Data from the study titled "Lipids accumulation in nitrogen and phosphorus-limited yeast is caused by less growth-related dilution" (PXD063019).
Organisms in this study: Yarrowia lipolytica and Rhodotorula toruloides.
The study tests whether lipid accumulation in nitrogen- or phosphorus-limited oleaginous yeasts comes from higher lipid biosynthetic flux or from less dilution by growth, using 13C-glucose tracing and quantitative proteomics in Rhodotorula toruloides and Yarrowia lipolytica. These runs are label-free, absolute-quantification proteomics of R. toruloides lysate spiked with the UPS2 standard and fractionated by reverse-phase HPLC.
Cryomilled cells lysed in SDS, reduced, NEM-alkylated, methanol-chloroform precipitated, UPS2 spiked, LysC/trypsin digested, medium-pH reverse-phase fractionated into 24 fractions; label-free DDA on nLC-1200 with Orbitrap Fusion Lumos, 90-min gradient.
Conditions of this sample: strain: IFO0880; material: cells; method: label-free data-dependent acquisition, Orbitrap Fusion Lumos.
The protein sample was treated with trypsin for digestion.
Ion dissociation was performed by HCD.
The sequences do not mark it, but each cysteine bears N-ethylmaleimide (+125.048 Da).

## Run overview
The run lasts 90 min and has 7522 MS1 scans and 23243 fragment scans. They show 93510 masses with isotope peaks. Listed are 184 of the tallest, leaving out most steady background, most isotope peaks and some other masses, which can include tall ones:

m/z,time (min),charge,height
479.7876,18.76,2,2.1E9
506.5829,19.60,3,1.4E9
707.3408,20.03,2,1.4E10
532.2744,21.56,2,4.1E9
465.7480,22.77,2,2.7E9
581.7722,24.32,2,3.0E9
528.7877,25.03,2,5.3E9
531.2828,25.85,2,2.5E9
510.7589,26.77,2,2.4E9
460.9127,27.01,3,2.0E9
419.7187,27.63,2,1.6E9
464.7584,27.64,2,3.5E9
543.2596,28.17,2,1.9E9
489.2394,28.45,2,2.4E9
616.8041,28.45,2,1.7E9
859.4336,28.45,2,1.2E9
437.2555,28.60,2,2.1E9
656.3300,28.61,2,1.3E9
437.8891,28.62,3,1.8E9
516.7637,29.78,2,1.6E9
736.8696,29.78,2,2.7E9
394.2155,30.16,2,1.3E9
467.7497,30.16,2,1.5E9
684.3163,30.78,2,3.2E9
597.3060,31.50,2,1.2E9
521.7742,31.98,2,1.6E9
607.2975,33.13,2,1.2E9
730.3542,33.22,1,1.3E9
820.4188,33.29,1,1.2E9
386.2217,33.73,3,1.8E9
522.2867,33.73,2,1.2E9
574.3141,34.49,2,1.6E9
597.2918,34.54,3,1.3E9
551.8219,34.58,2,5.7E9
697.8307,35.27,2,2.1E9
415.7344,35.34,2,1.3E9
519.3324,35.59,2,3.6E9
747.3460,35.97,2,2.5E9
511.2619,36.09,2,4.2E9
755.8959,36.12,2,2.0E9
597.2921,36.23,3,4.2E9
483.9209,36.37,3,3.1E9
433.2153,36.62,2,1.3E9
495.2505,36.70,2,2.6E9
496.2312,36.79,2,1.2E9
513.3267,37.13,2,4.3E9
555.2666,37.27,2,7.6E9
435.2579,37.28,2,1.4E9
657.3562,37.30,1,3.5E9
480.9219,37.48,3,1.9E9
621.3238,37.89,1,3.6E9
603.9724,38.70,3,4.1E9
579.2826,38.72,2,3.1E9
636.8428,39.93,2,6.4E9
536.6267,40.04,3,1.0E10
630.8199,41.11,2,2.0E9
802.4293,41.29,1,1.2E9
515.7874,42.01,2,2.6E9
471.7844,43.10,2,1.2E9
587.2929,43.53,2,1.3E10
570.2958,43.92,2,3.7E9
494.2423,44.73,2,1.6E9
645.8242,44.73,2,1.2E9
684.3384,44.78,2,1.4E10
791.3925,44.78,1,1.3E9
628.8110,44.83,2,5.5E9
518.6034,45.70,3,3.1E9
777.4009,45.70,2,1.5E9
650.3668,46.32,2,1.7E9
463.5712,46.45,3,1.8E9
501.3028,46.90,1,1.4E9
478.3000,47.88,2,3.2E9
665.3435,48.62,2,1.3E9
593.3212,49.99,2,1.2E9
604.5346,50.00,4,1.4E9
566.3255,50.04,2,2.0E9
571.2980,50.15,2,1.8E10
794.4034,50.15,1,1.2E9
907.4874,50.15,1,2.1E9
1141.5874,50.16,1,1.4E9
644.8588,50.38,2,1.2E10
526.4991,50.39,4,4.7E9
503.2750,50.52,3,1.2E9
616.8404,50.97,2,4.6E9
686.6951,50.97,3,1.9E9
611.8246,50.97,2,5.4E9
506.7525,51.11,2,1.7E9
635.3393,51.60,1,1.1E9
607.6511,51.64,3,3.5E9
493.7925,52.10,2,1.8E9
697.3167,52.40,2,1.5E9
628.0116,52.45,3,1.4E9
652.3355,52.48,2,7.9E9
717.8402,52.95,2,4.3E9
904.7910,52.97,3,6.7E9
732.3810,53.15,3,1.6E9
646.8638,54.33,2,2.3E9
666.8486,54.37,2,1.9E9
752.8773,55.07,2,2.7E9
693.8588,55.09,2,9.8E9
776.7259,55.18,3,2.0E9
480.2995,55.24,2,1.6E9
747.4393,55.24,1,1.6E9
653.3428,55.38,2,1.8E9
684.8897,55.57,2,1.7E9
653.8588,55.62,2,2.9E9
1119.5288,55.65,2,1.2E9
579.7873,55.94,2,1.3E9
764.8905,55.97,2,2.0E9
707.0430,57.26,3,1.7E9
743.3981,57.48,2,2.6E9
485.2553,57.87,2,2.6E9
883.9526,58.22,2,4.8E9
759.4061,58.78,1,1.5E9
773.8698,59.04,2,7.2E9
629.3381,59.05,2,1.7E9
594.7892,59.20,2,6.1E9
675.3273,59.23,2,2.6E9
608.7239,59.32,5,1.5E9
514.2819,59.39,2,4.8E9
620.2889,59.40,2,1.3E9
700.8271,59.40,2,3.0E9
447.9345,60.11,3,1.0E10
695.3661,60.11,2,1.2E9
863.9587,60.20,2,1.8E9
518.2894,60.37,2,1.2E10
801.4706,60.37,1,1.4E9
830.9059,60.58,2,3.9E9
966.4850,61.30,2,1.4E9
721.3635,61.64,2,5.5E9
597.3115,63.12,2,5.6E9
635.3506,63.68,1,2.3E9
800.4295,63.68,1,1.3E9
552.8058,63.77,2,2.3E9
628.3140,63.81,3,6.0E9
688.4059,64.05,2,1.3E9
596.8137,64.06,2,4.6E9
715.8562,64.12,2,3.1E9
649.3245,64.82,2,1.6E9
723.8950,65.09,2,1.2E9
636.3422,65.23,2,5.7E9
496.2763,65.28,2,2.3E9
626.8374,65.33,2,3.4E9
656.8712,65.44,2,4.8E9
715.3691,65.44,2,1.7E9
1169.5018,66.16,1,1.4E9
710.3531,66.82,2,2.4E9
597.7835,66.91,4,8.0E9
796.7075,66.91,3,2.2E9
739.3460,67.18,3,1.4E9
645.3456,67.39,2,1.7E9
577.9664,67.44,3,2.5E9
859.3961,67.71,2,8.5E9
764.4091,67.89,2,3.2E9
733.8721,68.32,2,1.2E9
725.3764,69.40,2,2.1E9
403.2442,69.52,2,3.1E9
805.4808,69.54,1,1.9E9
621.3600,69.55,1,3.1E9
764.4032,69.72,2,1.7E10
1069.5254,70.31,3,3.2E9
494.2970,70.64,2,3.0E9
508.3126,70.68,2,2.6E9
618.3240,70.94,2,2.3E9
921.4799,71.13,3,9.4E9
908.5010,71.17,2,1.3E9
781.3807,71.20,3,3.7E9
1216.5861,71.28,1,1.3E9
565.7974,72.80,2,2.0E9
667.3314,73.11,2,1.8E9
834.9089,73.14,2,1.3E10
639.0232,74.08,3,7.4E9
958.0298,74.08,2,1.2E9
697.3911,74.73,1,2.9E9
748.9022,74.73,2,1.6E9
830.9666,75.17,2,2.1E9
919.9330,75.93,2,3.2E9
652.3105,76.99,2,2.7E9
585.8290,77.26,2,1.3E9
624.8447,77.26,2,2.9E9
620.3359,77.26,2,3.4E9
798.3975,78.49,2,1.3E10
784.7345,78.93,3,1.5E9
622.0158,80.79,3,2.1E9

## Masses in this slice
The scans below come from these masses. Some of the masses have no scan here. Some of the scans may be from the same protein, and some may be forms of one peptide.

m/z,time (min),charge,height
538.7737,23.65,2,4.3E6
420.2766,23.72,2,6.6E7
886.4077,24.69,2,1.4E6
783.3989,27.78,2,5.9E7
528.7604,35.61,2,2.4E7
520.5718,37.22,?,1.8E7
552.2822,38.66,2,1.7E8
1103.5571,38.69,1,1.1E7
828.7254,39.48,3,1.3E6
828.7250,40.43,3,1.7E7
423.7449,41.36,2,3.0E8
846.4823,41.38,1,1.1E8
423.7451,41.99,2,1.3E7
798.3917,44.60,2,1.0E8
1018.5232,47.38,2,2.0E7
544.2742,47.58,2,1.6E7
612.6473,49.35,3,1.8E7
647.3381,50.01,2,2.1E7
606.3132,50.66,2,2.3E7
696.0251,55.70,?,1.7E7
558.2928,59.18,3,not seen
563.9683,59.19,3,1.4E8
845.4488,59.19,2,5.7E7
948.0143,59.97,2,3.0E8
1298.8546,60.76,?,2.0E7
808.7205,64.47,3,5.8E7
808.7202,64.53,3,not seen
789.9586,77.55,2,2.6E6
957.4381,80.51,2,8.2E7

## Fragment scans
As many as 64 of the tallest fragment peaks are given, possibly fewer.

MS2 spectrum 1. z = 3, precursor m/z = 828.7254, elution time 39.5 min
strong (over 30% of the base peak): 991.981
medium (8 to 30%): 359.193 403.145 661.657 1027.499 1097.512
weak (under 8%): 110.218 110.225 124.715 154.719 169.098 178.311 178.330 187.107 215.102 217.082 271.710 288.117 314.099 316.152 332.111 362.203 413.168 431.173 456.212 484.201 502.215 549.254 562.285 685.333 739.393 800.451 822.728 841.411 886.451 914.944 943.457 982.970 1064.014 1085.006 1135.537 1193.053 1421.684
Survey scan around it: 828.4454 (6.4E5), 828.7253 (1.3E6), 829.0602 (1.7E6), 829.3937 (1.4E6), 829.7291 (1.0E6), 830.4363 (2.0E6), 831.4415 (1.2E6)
Putative peptide: VDTDAPGFTQQARPPPEDAETGGK, 90%
Identified fragments: {"169.098": "internal-AP", "187.107": "a2", "215.102": "b2", "217.082": "internal-DT", "288.117": "internal-TDA", "314.099": "internal-DTD-H2O", "316.152": "b3", "332.111": "internal-DTD", "362.203": "y4", "403.145": "internal-DTDA", "413.168": "b4-H2O", "431.173": "b4", "484.201": "b5-H2O", "502.215": "b5", "549.254": "y11^2", "562.285": "y6", "685.333": "b13-H2O^2", "822.728": "p-H2O^3", "841.411": "y16^2", "914.944": "y17^2", "943.457": "y18^2", "982.970": "y19-H2O^2", "991.981": "y19^2", "1027.499": "y20^2", "1085.006": "y21^2", "1097.512": "y11", "1135.537": "y22^2", "1193.053": "y23^2"}

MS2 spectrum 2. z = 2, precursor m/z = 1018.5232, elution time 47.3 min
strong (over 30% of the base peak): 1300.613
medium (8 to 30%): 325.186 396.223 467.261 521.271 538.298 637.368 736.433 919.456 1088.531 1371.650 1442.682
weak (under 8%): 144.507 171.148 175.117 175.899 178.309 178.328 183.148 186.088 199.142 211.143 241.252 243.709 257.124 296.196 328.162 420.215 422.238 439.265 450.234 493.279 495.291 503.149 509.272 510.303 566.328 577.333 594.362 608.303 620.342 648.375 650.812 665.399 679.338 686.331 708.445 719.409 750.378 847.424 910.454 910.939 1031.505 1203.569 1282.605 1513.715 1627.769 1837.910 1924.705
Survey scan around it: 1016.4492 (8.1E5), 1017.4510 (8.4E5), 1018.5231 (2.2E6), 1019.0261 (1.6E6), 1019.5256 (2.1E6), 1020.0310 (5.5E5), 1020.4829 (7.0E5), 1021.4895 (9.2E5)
Putative peptide: VVPLNAAAPDGPSPAASTSASR, 99%
Identified fragments: {"171.148": "a2", "175.117": "y1", "183.148": "internal-PL-CO", "186.088": "internal-NA", "199.142": "b2", "211.143": "internal-PL", "257.124": "internal-NAA", "296.196": "b3", "325.186": "internal-PLN", "328.162": "internal-NAAA", "396.223": "internal-PLNA", "420.215": "y4", "467.261": "internal-PLNAA", "521.271": "y5", "538.298": "internal-PLNAAA", "577.333": "b6-NH3", "594.362": "b6", "608.303": "y6", "648.375": "b7-NH3", "650.812": "y14^2", "665.399": "b7", "679.338": "y7", "686.331": "y15^2", "708.445": "a8", "719.409": "b8-NH3", "736.433": "b8", "750.378": "y8", "847.424": "y9", "910.454": "y20-H2O^2", "910.939": "y20-NH3^2", "919.456": "y20^2", "1031.505": "y11", "1088.531": "y12", "1203.569": "y13", "1282.605": "y14-H2O", "1300.613": "y14", "1371.650": "y15", "1442.682": "y16", "1513.715": "y17", "1627.769": "y18", "1837.910": "y20"}

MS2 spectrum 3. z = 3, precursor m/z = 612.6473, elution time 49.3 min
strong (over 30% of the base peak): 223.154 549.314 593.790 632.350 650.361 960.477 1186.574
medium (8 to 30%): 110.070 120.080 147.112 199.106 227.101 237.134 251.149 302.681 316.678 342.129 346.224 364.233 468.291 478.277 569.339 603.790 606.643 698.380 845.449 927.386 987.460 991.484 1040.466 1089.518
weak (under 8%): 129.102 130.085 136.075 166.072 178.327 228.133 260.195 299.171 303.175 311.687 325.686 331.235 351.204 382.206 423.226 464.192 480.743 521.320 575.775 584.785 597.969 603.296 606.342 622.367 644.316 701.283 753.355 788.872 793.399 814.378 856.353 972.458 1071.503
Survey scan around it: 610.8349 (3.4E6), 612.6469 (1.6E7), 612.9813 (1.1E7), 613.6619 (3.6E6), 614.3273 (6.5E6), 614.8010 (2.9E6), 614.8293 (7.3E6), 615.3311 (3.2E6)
Putative peptide: HILNATPEDFETHAIK, 99%
Identified fragments: {"110.070": "imm. H", "120.080": "imm. F", "129.102": "y1-H2O", "130.085": "y1-NH3", "147.112": "y1", "199.106": "internal-TP", "223.154": "a2", "227.101": "internal-PE", "228.133": "internal-LN", "251.149": "b2", "260.195": "y2", "299.171": "internal-LNA", "316.678": "b6-H2O^2", "325.686": "b6^2", "331.235": "y3", "342.129": "internal-PED", "346.224": "b3-H2O", "364.233": "b3", "423.226": "y7^2", "468.291": "y4", "478.277": "b4", "480.743": "y8^2", "521.320": "a5", "549.314": "b5", "569.339": "y5", "584.785": "y10-H2O^2", "593.790": "y10^2", "606.643": "p-H2O^3", "622.367": "a6", "632.350": "b6-H2O", "644.316": "y11^2", "650.361": "b6", "698.380": "y6", "753.355": "b13^2", "788.872": "b14^2", "793.399": "y14^2", "845.449": "y7", "960.477": "y8", "991.484": "b9", "1071.503": "y9-H2O", "1089.518": "y9", "1186.574": "y10"}

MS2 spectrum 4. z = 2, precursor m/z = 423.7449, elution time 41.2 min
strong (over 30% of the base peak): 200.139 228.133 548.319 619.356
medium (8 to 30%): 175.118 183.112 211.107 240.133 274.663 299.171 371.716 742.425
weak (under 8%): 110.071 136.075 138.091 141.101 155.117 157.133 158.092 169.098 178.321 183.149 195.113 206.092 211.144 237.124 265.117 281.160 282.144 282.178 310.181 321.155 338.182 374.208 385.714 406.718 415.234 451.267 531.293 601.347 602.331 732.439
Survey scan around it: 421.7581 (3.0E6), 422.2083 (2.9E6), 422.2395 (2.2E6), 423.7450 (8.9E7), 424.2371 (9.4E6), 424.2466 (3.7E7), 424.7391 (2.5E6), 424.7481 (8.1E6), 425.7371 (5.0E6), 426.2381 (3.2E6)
Putative peptide: NLAPLYR, 99%
Identified fragments: {"136.075": "imm. Y", "141.101": "internal-AP-CO", "158.092": "y1-NH3", "169.098": "internal-AP", "175.118": "y1", "183.149": "internal-PL-CO", "200.139": "a2", "211.107": "b2-NH3", "211.144": "internal-PL", "228.133": "b2", "274.663": "y4^2", "281.160": "b3-H2O", "282.144": "b3-NH3", "299.171": "b3", "310.181": "y5^2", "321.155": "y2-NH3", "338.182": "y2", "374.208": "internal-PLY", "415.234": "p-NH3^2", "451.267": "y3", "531.293": "y4-NH3", "548.319": "y4", "602.331": "y5-NH3", "619.356": "y5", "732.439": "y6"}

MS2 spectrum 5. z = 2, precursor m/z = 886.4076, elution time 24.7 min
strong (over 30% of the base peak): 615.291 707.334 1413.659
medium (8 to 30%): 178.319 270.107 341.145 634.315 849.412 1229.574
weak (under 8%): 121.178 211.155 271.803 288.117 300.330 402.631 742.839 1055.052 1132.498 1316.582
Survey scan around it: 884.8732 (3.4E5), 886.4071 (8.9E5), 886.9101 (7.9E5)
Putative peptide: ADTAPSPPADSQPSTSSR, 90%
Identified fragments: {"270.107": "b3-H2O", "288.117": "b3", "341.145": "b4-H2O", "615.291": "y12^2", "634.315": "y6", "707.334": "y14^2", "849.412": "y8", "1229.574": "y12", "1413.659": "y14"}

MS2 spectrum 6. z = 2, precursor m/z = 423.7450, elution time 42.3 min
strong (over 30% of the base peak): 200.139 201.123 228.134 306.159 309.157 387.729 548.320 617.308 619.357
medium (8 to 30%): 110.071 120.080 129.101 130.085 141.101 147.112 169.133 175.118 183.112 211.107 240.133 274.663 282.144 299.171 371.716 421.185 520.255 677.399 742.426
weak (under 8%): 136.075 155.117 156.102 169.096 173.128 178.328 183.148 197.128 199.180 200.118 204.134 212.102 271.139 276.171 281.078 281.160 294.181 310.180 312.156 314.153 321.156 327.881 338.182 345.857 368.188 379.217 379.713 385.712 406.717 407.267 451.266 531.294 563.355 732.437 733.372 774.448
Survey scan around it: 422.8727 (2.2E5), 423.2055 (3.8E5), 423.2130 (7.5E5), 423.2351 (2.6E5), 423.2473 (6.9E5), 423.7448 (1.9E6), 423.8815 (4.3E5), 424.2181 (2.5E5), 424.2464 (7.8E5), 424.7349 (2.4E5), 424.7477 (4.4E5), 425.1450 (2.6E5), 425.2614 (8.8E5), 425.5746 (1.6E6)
Same precursor as scan 4. Shared peaks include scan 4's y1, y2, y3, y4, y4^2, y5, y5^2 and y6.
Putative peptide: NLAPLYR, 99%
Identified fragments: {"136.075": "imm. Y", "141.101": "internal-AP-CO", "169.096": "internal-AP", "175.118": "y1", "200.139": "a2", "211.107": "b2-NH3", "228.134": "b2", "274.663": "y4^2", "281.160": "b3-H2O", "282.144": "b3-NH3", "299.171": "b3", "310.180": "y5^2", "321.156": "y2-NH3", "338.182": "y2", "451.266": "y3", "531.294": "y4-NH3", "548.320": "y4", "619.357": "y5", "732.437": "y6"}

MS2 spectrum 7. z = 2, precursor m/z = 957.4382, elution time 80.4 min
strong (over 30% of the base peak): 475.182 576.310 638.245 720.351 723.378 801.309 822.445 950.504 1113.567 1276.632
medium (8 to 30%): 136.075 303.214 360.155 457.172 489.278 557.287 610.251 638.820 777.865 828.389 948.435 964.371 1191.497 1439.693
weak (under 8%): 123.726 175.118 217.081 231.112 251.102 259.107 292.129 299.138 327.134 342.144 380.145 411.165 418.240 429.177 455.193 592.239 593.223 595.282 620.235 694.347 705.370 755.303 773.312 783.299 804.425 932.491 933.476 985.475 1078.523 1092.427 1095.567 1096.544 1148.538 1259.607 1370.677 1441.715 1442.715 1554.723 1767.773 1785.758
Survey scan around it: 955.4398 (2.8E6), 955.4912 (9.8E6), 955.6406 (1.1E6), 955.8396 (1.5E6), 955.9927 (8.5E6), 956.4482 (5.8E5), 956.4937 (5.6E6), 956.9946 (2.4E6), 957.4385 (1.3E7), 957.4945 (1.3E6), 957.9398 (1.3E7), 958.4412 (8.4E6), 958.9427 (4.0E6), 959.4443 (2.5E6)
Putative peptide: [Gln->pyro-Glu]-QFTDYYYQVFSADRK, 99%
Identified fragments: {"136.075": "imm. Y", "217.081": "internal-TD", "231.112": "a2", "259.107": "b2", "292.129": "internal-YQ", "299.138": "internal-YY-CO", "303.214": "y2", "327.134": "internal-YY", "342.144": "b3-H2O", "360.155": "b3", "380.145": "internal-TDY", "418.240": "y3", "455.193": "internal-YYQ", "457.172": "b4-H2O", "475.182": "b4", "489.278": "y4", "557.287": "y9^2", "576.310": "y5", "610.251": "a5", "620.235": "b5-H2O", "638.245": "b5", "638.820": "y10^2", "705.370": "y6-H2O", "720.351": "y11^2", "723.378": "y6", "773.312": "a6", "777.865": "y12^2", "783.299": "b6-H2O", "801.309": "b6", "822.445": "y7", "828.389": "y13^2", "932.491": "y8-H2O", "933.476": "y8-NH3", "948.435": "p-H2O^2", "950.504": "y8", "964.371": "b7", "1092.427": "b8", "1095.567": "y9-H2O", "1096.544": "y9-NH3", "1113.567": "y9", "1191.497": "b9", "1259.607": "y10-NH3", "1276.632": "y10", "1439.693": "y11", "1554.723": "y12", "1767.773": "b14"}

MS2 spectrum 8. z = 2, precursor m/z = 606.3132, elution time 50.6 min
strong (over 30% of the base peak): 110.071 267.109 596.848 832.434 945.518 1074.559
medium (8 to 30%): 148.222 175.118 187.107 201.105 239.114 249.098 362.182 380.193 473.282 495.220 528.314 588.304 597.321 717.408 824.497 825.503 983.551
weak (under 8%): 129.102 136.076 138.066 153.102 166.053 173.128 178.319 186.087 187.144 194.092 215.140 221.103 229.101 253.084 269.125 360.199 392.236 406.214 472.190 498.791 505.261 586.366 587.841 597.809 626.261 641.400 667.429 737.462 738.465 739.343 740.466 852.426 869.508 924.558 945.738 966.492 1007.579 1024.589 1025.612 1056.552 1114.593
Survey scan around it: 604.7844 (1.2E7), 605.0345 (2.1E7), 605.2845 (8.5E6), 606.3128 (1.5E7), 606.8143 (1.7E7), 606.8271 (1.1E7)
Putative peptide: HEIDMILNAR, 99%
Identified fragments: {"110.071": "imm. H", "175.118": "y1", "186.087": "internal-NA", "239.114": "a2", "249.098": "b2-H2O", "267.109": "b2", "360.199": "y3", "362.182": "b3-H2O", "380.193": "b3", "473.282": "y4", "495.220": "b4", "586.366": "y5", "626.261": "b5", "717.408": "y6", "739.343": "b6", "832.434": "y7", "852.426": "b7", "945.518": "y8", "1056.552": "y9-H2O", "1074.559": "y9"}

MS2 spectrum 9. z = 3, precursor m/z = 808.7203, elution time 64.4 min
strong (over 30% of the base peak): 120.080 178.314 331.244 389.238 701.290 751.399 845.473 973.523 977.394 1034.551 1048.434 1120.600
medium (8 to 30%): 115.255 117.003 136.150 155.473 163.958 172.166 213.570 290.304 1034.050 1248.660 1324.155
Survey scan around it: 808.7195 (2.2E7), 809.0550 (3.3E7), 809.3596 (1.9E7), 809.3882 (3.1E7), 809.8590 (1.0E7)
Putative peptide: DHSM[Oxidation]LTFEAQQFQGTNAIIEK, 90%
Identified fragments: {"120.080": "imm. F", "389.238": "y3", "701.290": "b6", "845.473": "y8", "973.523": "y9", "977.394": "b8", "1048.434": "b9", "1120.600": "y10", "1248.660": "y11"}

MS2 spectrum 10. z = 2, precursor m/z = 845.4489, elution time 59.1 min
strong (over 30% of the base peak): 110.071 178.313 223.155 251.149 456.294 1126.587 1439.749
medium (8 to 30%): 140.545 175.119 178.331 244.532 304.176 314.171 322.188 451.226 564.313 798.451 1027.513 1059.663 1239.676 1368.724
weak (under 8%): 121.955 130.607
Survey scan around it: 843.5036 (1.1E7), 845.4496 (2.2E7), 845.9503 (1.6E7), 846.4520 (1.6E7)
Putative peptide: HLAEIVNDNLDAPLR, 99%
Identified fragments: {"110.071": "imm. H", "175.119": "y1", "223.155": "a2", "251.149": "b2", "304.176": "b3-H2O", "314.171": "internal-LAE", "322.188": "b3", "451.226": "b4", "456.294": "y4", "564.313": "b5", "798.451": "y7", "1027.513": "y9", "1126.587": "y10", "1239.676": "y11", "1368.724": "y12", "1439.749": "y13"}

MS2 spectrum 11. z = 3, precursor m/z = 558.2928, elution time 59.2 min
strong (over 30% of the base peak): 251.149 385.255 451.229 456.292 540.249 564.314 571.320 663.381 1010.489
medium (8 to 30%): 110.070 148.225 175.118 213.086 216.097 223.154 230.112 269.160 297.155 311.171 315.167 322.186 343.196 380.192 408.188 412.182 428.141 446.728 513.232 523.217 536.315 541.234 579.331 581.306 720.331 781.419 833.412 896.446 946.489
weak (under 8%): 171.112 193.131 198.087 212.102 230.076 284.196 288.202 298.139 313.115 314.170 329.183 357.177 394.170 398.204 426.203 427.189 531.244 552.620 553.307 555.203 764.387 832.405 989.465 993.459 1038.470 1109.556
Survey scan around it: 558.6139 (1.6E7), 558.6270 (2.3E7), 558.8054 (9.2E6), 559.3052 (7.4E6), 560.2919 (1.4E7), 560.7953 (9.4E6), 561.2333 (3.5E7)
Relative to scan 10, the neutral mass is about 17.03 Da lighter. Recurring here: scan 10's b2, b3, b4, b5, y1 and y4. Moved by the same mass: that scan's y7 to 781.419, y9 to 1010.489, y10 to 1109.556.
Putative peptide: HLAEIVNDN[Ammonia-loss]LDAPLR, 75%
Identified fragments: {"110.070": "imm. H", "175.118": "y1", "193.131": "y3^2", "223.154": "a2", "230.076": "internal-ND", "251.149": "b2", "288.202": "y2", "314.170": "internal-LAE", "322.186": "b3", "385.255": "y3", "446.728": "b8^2", "451.229": "b4", "456.292": "y4", "536.315": "a5", "552.620": "p-NH3^3", "553.307": "y5-H2O", "564.314": "b5", "571.320": "y5", "663.381": "b6", "764.387": "y7-NH3", "781.419": "y7", "896.446": "y8", "989.465": "b9", "993.459": "y9-NH3", "1010.489": "y9", "1109.556": "y10"}

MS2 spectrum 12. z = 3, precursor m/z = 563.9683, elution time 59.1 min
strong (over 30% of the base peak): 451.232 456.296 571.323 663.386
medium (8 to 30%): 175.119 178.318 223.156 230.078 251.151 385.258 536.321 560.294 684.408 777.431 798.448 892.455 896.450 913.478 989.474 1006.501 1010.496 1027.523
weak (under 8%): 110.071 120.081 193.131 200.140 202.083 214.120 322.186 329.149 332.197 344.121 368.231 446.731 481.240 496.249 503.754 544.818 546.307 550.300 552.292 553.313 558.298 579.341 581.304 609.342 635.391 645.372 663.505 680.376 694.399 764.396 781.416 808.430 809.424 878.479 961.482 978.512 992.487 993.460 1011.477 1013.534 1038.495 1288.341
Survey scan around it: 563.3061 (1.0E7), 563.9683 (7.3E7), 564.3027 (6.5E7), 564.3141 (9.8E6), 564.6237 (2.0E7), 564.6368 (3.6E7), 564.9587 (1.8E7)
Same neutral mass as scan 10, in a different charge state and at about the same time. The peaks in common include scan 10's b2, b3, b4, y1, y4, y7 and y9.
Putative peptide: HLAEIVNDNLDAPLR, 99%
Identified fragments: {"110.071": "imm. H", "175.119": "y1", "193.131": "y3^2", "202.083": "internal-ND-CO", "214.120": "internal-VN", "223.156": "a2", "230.078": "internal-ND", "251.151": "b2", "322.186": "b3", "329.149": "internal-VND", "332.197": "b6^2", "344.121": "internal-NDN", "368.231": "y3-NH3", "385.258": "y3", "446.731": "b8^2", "451.232": "b4", "456.296": "y4", "503.754": "b9^2", "546.307": "b5-H2O", "553.313": "y5-H2O", "558.298": "p-NH3^3", "560.294": "b10^2", "571.323": "y5", "635.391": "a6", "645.372": "b6-H2O", "663.386": "b6", "684.408": "y6", "777.431": "b7", "781.416": "y7-NH3", "798.448": "y7", "892.455": "b8", "896.450": "y8-NH3", "913.478": "y8", "989.474": "b9-NH3", "1006.501": "b9", "1010.496": "y9-NH3", "1027.523": "y9"}

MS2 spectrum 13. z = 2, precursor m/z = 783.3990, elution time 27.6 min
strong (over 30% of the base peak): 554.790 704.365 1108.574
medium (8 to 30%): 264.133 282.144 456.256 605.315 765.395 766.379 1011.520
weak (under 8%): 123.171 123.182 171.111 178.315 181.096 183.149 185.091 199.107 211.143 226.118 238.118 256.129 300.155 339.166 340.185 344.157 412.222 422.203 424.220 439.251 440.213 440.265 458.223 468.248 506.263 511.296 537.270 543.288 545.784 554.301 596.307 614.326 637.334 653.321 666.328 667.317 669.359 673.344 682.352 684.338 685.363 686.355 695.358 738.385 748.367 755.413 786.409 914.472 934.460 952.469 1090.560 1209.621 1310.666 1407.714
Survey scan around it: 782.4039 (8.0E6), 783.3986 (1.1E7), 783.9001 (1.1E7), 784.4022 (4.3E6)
Putative peptide: SAPTTPPQTAASPPSR, 99%
Identified fragments: {"171.111": "internal-PT-CO", "181.096": "internal-PT-H2O", "185.091": "internal-SP", "199.107": "internal-PT", "226.118": "internal-PQ", "238.118": "b3-H2O", "256.129": "b3", "264.133": "internal-SPP-H2O", "282.144": "internal-SPP", "300.155": "internal-PTT", "339.166": "b4-H2O", "424.220": "internal-TPPQ", "440.213": "b5-H2O", "456.256": "y4", "458.223": "b5", "506.263": "y10^2", "537.270": "b6-H2O", "543.288": "y5", "545.784": "y11-H2O^2", "554.790": "y11^2", "605.315": "y12^2", "614.326": "y6", "685.363": "y7", "695.358": "y14-H2O^2", "704.365": "y14^2", "786.409": "y8", "914.472": "y9", "934.460": "b10-H2O", "952.469": "b10", "1011.520": "y10", "1090.560": "y11-H2O", "1108.574": "y11", "1209.621": "y12", "1310.666": "y13", "1407.714": "y14"}

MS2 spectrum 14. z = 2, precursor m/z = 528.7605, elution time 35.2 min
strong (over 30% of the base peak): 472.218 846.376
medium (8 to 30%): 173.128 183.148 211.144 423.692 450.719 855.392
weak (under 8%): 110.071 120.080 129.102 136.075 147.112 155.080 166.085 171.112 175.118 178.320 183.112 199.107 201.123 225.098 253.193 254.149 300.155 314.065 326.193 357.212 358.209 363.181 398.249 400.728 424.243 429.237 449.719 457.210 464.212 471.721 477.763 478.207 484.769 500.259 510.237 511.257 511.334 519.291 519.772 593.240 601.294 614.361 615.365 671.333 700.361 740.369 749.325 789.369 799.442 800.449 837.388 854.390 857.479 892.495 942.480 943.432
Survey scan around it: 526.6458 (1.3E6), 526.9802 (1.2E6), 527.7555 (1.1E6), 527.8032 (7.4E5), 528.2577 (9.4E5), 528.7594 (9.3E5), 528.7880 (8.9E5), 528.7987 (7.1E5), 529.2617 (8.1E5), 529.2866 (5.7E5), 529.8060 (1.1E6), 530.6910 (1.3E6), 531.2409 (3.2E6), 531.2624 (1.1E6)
Putative peptide: IPPGVDDGMR, 99%
Identified fragments: {"155.080": "internal-PG", "175.118": "y1", "183.148": "a2", "211.144": "b2", "254.149": "internal-PGV", "363.181": "y3", "423.692": "y8^2", "472.218": "y9^2", "478.207": "y4", "593.240": "y5", "749.325": "y7", "846.376": "y8", "943.432": "y9"}

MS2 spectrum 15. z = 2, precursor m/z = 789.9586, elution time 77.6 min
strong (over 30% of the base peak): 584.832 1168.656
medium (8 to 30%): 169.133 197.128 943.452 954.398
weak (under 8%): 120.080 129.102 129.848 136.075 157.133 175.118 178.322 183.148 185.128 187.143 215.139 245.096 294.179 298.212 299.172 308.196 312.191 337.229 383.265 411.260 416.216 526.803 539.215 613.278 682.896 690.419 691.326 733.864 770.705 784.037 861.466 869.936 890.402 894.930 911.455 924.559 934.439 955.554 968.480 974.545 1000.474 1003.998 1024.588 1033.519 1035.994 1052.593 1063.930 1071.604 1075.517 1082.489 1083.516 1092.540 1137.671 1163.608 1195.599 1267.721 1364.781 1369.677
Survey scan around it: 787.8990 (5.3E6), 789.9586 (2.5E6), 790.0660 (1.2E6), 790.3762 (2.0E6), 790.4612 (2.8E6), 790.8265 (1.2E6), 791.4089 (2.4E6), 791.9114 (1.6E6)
Putative peptide: TLPVPPLPSVVASSSK, 90%
Identified fragments: {"129.102": "y1-H2O", "187.143": "a2", "197.128": "b2-H2O", "215.139": "b2", "294.179": "b3-H2O", "308.196": "internal-PPL", "312.191": "b3", "383.265": "a4", "411.260": "b4", "584.832": "y12^2", "682.896": "y14^2", "861.466": "y9", "974.545": "y10", "1071.604": "y11", "1168.656": "y12", "1267.721": "y13", "1364.781": "y14"}

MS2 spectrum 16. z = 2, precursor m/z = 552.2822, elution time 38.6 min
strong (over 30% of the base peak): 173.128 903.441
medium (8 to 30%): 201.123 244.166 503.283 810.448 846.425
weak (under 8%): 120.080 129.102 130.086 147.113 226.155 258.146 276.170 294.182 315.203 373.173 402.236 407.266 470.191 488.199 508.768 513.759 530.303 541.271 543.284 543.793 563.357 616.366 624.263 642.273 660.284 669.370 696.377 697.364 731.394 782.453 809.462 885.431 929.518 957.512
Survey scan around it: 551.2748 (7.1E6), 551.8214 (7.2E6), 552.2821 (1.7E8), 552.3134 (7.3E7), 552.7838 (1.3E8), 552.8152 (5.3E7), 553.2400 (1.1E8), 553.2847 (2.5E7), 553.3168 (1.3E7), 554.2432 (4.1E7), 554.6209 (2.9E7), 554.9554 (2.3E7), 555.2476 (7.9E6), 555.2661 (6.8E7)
Putative peptide: SLGDDITSAPK, 99%
Identified fragments: {"129.102": "y1-H2O", "130.086": "y1-NH3", "147.113": "y1", "173.128": "a2", "201.123": "b2", "226.155": "y2-H2O", "244.166": "y2", "258.146": "b3", "315.203": "y3", "373.173": "b4", "402.236": "y4", "470.191": "b5-H2O", "488.199": "b5", "503.283": "y5", "508.768": "y10^2", "543.284": "p-H2O^2", "616.366": "y6", "731.394": "y7", "846.425": "y8", "885.431": "y9-H2O", "903.441": "y9"}

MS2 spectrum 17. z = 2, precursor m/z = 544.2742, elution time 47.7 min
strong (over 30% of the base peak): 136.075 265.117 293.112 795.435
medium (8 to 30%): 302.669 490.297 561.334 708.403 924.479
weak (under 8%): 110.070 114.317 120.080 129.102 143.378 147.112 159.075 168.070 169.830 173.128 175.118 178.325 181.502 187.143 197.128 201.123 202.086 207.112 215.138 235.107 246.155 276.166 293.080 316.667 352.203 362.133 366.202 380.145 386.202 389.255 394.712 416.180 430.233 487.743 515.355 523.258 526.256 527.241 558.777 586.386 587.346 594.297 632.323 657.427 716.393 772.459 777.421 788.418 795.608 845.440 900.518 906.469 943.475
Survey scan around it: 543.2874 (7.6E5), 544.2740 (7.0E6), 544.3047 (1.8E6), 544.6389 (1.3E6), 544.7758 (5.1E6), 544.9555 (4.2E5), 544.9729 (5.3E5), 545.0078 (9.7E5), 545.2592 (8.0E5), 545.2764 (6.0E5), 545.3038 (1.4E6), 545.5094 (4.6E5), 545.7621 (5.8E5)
Putative peptide: YESFATLTR, 99%
Identified fragments: {"120.080": "imm. F", "136.075": "imm. Y", "175.118": "y1", "187.143": "internal-TL-CO", "197.128": "internal-TL-H2O", "207.112": "internal-SF-CO", "215.138": "internal-TL", "235.107": "internal-SF", "265.117": "a2", "276.166": "y2", "293.112": "b2", "362.133": "b3-H2O", "380.145": "b3", "490.297": "y4", "561.334": "y5", "708.403": "y6", "777.421": "y7-H2O", "795.435": "y7", "906.469": "y8-H2O", "924.479": "y8"}

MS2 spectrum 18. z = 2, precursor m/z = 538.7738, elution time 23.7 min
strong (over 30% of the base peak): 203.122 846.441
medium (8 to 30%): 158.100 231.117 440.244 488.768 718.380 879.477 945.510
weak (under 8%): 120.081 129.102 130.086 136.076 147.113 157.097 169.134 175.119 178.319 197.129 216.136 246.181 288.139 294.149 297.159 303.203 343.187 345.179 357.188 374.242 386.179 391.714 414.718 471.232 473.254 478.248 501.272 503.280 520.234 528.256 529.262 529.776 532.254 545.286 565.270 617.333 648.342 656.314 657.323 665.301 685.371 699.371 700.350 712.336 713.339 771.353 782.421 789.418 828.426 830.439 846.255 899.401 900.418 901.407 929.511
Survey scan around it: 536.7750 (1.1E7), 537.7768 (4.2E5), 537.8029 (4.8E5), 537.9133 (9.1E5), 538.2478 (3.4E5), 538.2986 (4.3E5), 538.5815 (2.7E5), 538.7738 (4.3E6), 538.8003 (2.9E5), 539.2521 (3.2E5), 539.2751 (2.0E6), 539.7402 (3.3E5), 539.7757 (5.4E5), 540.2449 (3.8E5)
Putative peptide: MVGATNEAGVK, 99%
Identified fragments: {"129.102": "y1-H2O", "130.086": "y1-NH3", "147.113": "y1", "157.097": "internal-VG", "203.122": "a2", "231.117": "b2", "246.181": "y2", "288.139": "b3", "303.203": "y3", "374.242": "y4", "414.718": "y9-H2O^2", "473.254": "y10^2", "503.280": "y5", "529.776": "p-H2O^2", "617.333": "y6", "700.350": "y7-H2O", "718.380": "y7", "789.418": "y8", "828.426": "y9-H2O", "846.441": "y9", "945.510": "y10"}

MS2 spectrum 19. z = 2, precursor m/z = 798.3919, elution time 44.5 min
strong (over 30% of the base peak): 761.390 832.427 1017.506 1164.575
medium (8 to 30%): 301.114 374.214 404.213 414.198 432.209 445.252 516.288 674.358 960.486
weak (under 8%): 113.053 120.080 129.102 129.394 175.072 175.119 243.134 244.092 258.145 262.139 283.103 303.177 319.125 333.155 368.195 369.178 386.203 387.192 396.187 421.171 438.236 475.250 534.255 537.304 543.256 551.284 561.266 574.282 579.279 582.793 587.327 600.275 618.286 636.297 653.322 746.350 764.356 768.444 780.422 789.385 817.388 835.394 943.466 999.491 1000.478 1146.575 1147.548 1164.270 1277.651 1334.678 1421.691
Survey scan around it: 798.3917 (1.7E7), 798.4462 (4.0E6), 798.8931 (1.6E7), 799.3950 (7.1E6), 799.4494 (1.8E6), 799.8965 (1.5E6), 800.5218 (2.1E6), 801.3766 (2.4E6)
Putative peptide: SSSGLFGQASSAAAAQR, 99%
Identified fragments: {"120.080": "imm. F", "175.072": "b2", "175.119": "y1", "244.092": "b3-H2O", "258.145": "internal-SGL", "301.114": "b4-H2O", "303.177": "y2", "319.125": "b4", "333.155": "internal-FGQ", "374.214": "y3", "404.213": "a5", "414.198": "b5-H2O", "432.209": "b5", "445.252": "y4", "516.288": "y5", "551.284": "a6", "561.266": "b6-H2O", "574.282": "y12-NH3^2", "579.279": "b6", "582.793": "y12^2", "587.327": "y6", "618.286": "b7-H2O", "636.297": "b7", "674.358": "y7", "746.350": "b8-H2O", "761.390": "y8", "764.356": "b8", "789.385": "p-H2O^2", "817.388": "b9-H2O", "832.427": "y9", "835.394": "b9", "943.466": "y10-NH3", "960.486": "y10", "999.491": "y11-H2O", "1000.478": "y11-NH3", "1017.506": "y11", "1146.575": "y12-H2O", "1147.548": "y12-NH3", "1164.575": "y12", "1277.651": "y13", "1334.678": "y14"}

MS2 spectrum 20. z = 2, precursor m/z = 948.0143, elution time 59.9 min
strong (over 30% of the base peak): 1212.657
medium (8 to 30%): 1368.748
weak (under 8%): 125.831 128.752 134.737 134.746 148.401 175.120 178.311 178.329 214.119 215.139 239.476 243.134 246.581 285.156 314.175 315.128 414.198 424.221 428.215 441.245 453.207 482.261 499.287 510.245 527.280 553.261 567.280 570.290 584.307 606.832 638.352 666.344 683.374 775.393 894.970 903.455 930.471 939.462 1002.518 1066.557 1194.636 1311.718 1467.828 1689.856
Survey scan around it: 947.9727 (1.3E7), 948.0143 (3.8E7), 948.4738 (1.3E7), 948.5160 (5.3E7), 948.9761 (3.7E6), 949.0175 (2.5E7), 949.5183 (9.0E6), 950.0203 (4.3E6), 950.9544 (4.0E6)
Putative peptide: IEANVGVPLVQTQGEGGVK, 98%
Identified fragments: {"214.119": "internal-NV", "215.139": "a2", "243.134": "b2", "285.156": "internal-ANV", "314.175": "b3", "315.128": "internal-EAN", "414.198": "internal-EANV", "428.215": "b4", "499.287": "a5", "527.280": "b5", "567.280": "b6-NH3", "584.307": "b6", "606.832": "y12^2", "666.344": "b7-NH3", "683.374": "b7", "775.393": "y8", "903.455": "y9", "1002.518": "y10", "1194.636": "y12-H2O", "1212.657": "y12", "1311.718": "y13", "1368.748": "y14", "1467.828": "y15"}

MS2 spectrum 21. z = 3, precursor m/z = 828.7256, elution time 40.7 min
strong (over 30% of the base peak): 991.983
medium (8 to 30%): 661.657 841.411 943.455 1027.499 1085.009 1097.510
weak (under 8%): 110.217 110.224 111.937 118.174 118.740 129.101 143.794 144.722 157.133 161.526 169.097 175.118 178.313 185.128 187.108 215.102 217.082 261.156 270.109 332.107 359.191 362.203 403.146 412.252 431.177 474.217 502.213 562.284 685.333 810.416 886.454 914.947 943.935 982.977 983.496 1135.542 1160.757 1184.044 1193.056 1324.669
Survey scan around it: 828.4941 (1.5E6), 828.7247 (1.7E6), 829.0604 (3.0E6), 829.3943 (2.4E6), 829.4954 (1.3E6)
The same precursor as scan 1. Recurring here: scan 1's y16^2, y17^2, y18^2, y19^2, y20^2, y21^2, y22^2 and y23^2.
Putative peptide: VDTDAPGFTQQARPPPEDAETGGK, 99%
Identified fragments: {"129.101": "y1-H2O", "169.097": "internal-AP", "187.108": "a2", "215.102": "b2", "217.082": "internal-DT", "261.156": "y3", "332.107": "internal-DTD", "362.203": "y4", "403.146": "internal-DTDA", "431.177": "b4", "474.217": "y5-NH3", "502.213": "b5", "562.284": "y6", "685.333": "b13-H2O^2", "841.411": "y16^2", "914.947": "y17^2", "943.455": "y18^2", "982.977": "y19-H2O^2", "991.983": "y19^2", "1027.499": "y20^2", "1085.009": "y21^2", "1097.510": "y11", "1135.542": "y22^2", "1184.044": "y23-H2O^2", "1193.056": "y23^2"}

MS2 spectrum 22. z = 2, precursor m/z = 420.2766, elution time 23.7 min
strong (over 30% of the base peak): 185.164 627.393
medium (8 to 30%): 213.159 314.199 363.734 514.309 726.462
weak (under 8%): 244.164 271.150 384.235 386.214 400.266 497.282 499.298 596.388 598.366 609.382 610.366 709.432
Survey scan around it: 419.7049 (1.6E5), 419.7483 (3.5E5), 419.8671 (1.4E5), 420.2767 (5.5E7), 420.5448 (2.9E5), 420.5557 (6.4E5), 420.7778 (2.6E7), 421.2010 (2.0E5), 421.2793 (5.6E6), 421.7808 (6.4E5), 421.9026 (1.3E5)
Putative peptide: LVLNRPK, 99%
Identified fragments: {"185.164": "a2", "213.159": "b2", "244.164": "y2", "271.150": "internal-NR", "314.199": "y5^2", "363.734": "y6^2", "384.235": "internal-LNR", "400.266": "y3", "497.282": "y4-NH3", "514.309": "y4", "596.388": "b5", "610.366": "y5-NH3", "627.393": "y5", "709.432": "y6-NH3", "726.462": "y6"}

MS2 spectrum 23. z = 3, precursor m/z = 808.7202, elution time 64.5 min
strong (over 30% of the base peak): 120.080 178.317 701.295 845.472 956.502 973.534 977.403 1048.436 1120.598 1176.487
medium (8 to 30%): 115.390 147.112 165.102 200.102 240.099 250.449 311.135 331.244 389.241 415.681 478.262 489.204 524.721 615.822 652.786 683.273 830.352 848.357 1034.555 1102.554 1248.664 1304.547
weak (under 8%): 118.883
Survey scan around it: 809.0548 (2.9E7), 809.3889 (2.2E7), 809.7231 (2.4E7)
The same precursor as scan 9 and at about the same time. The peaks in common include scan 9's b6, b8, b9, y3, y8, y9, y10 and y11.
Putative peptide: DHSM[Oxidation]LTFEAQQFQGTNAIIEK, 99%
Identified fragments: {"120.080": "imm. F", "147.112": "y1", "200.102": "internal-AQ", "389.241": "y3", "415.681": "b7-H2O^2", "478.262": "y9-H2O^2", "489.204": "b8^2", "524.721": "b9^2", "615.822": "y11-H2O^2", "652.786": "b11^2", "683.273": "b6-H2O", "701.295": "b6", "830.352": "b7-H2O", "845.472": "y8", "848.357": "b7", "956.502": "y9-NH3", "973.534": "y9", "977.403": "b8", "1048.436": "b9", "1120.598": "y10", "1176.487": "b10", "1248.664": "y11", "1304.547": "b11"}

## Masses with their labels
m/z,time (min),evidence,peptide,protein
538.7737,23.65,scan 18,MVGATNEAGVK,Thioredoxin (A0A511KIE5)
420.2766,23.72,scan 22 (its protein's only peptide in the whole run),LVLNRPK,3-hydroxyisobutyryl-CoA hydrolase (A0A0K3CH59) (rests on one peptide)
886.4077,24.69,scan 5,ADTAPSPPADSQPSTSSR,DEAD/DEAH box helicase domain protein (A0A2T0A2I0)
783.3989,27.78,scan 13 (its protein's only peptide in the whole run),SAPTTPPQTAASPPSR,Uncharacterized protein (A0A0K3CF81) (rests on one peptide)
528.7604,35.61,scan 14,IPPGVDDGMR,"DnaJ homolog 1, mitochondrial (A0A0K3C5W8)"
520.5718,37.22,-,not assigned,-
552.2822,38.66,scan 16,SLGDDITSAPK,"DnaJ homolog 1, mitochondrial (A0A0K3C5W8)"
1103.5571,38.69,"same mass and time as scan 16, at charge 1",SLGDDITSAPK,"DnaJ homolog 1, mitochondrial (A0A0K3C5W8)"
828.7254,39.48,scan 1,VDTDAPGFTQQARPPPEDAETGGK,"DnaJ homolog 1, mitochondrial (A0A0K3C5W8)"
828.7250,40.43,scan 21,VDTDAPGFTQQARPPPEDAETGGK,"DnaJ homolog 1, mitochondrial (A0A0K3C5W8)"
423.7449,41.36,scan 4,NLAPLYR,Nuclear transport factor 2 (A0A061B070)
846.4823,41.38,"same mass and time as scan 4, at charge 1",NLAPLYR,Nuclear transport factor 2 (A0A061B070)
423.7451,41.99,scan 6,NLAPLYR,Nuclear transport factor 2 (A0A061B070)
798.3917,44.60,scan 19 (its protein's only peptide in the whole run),SSSGLFGQASSAAAAQR,BY PROTMAP: gi|647401031|emb|CDR46961.1| RHTO0S13e04104g1_1 [Rhodosporidium toruloides] (A0A0K3CS35) (rests on one peptide)
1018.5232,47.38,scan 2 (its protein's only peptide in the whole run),VVPLNAAAPDGPSPAASTSASR,Proteophosphoglycan ppg4 (A0A0K3CS38) (rests on one peptide)
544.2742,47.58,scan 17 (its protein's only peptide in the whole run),YESFATLTR,FGENESH: predicted gene_12.300 protein (A0A0K3CKW6) (rests on one peptide)
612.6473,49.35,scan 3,HILNATPEDFETHAIK,Thioredoxin (A0A511KIE5)
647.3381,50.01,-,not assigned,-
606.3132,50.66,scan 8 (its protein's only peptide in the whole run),HEIDMILNAR,EF-hand domain-containing protein (A0A0K3CA19) (rests on one peptide)
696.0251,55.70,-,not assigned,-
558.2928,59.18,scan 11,HLAEIVNDN[Ammonia-loss]LDAPLR (uncertain),"DEAD/DEAH box helicase domain protein (A0A2T0A2I0), if the peptide is right"
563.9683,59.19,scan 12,HLAEIVNDNLDAPLR,DEAD/DEAH box helicase domain protein (A0A2T0A2I0)
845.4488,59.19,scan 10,HLAEIVNDNLDAPLR,DEAD/DEAH box helicase domain protein (A0A2T0A2I0)
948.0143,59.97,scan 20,IEANVGVPLVQTQGEGGVK,DEAD/DEAH box helicase domain protein (A0A2T0A2I0)
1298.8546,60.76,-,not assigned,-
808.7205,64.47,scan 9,DHSM[Oxidation]LTFEAQQFQGTNAIIEK,Nuclear transport factor 2 (A0A061B070)
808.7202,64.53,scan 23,DHSM[Oxidation]LTFEAQQFQGTNAIIEK,Nuclear transport factor 2 (A0A061B070)
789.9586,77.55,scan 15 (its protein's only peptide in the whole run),TLPVPPLPSVVASSSK,Uncharacterized protein (A0A0K3CAB9) (rests on one peptide)
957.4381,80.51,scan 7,[Gln->pyro-Glu]-QFTDYYYQVFSADRK,Nuclear transport factor 2 (A0A061B070)

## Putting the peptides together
- Scans 1, 14, 16 and 21: 3 peptides of DnaJ homolog 1, mitochondrial (FGENESH: predicted gene_1.94, A0A0K3C5W8). These scans cover residues 315-324, 484-507 and 514-524 of its 598 residues.
- Scans 3 and 18: 2 peptides of Thioredoxin (Rt10032_c07g3221, A0A511KIE5). These scans cover residues 25-40 and 111-121 of its 130 residues.
- Scans 4, 6, 7, 9 and 23: 3 peptides of Nuclear transport factor 2 (FGENESH: predicted gene_7.145, A0A061B070). These scans cover residues 10-52 of its 124 residues.
- Scans 5, 10, 12 and 20: 3 peptides of DEAD/DEAH box helicase domain protein (AAT19DRAFT_9539, A0A2T0A2I0). These scans cover residues 20-37, 153-167 and 587-605 of its 616 residues. Scan 11 may belong here too.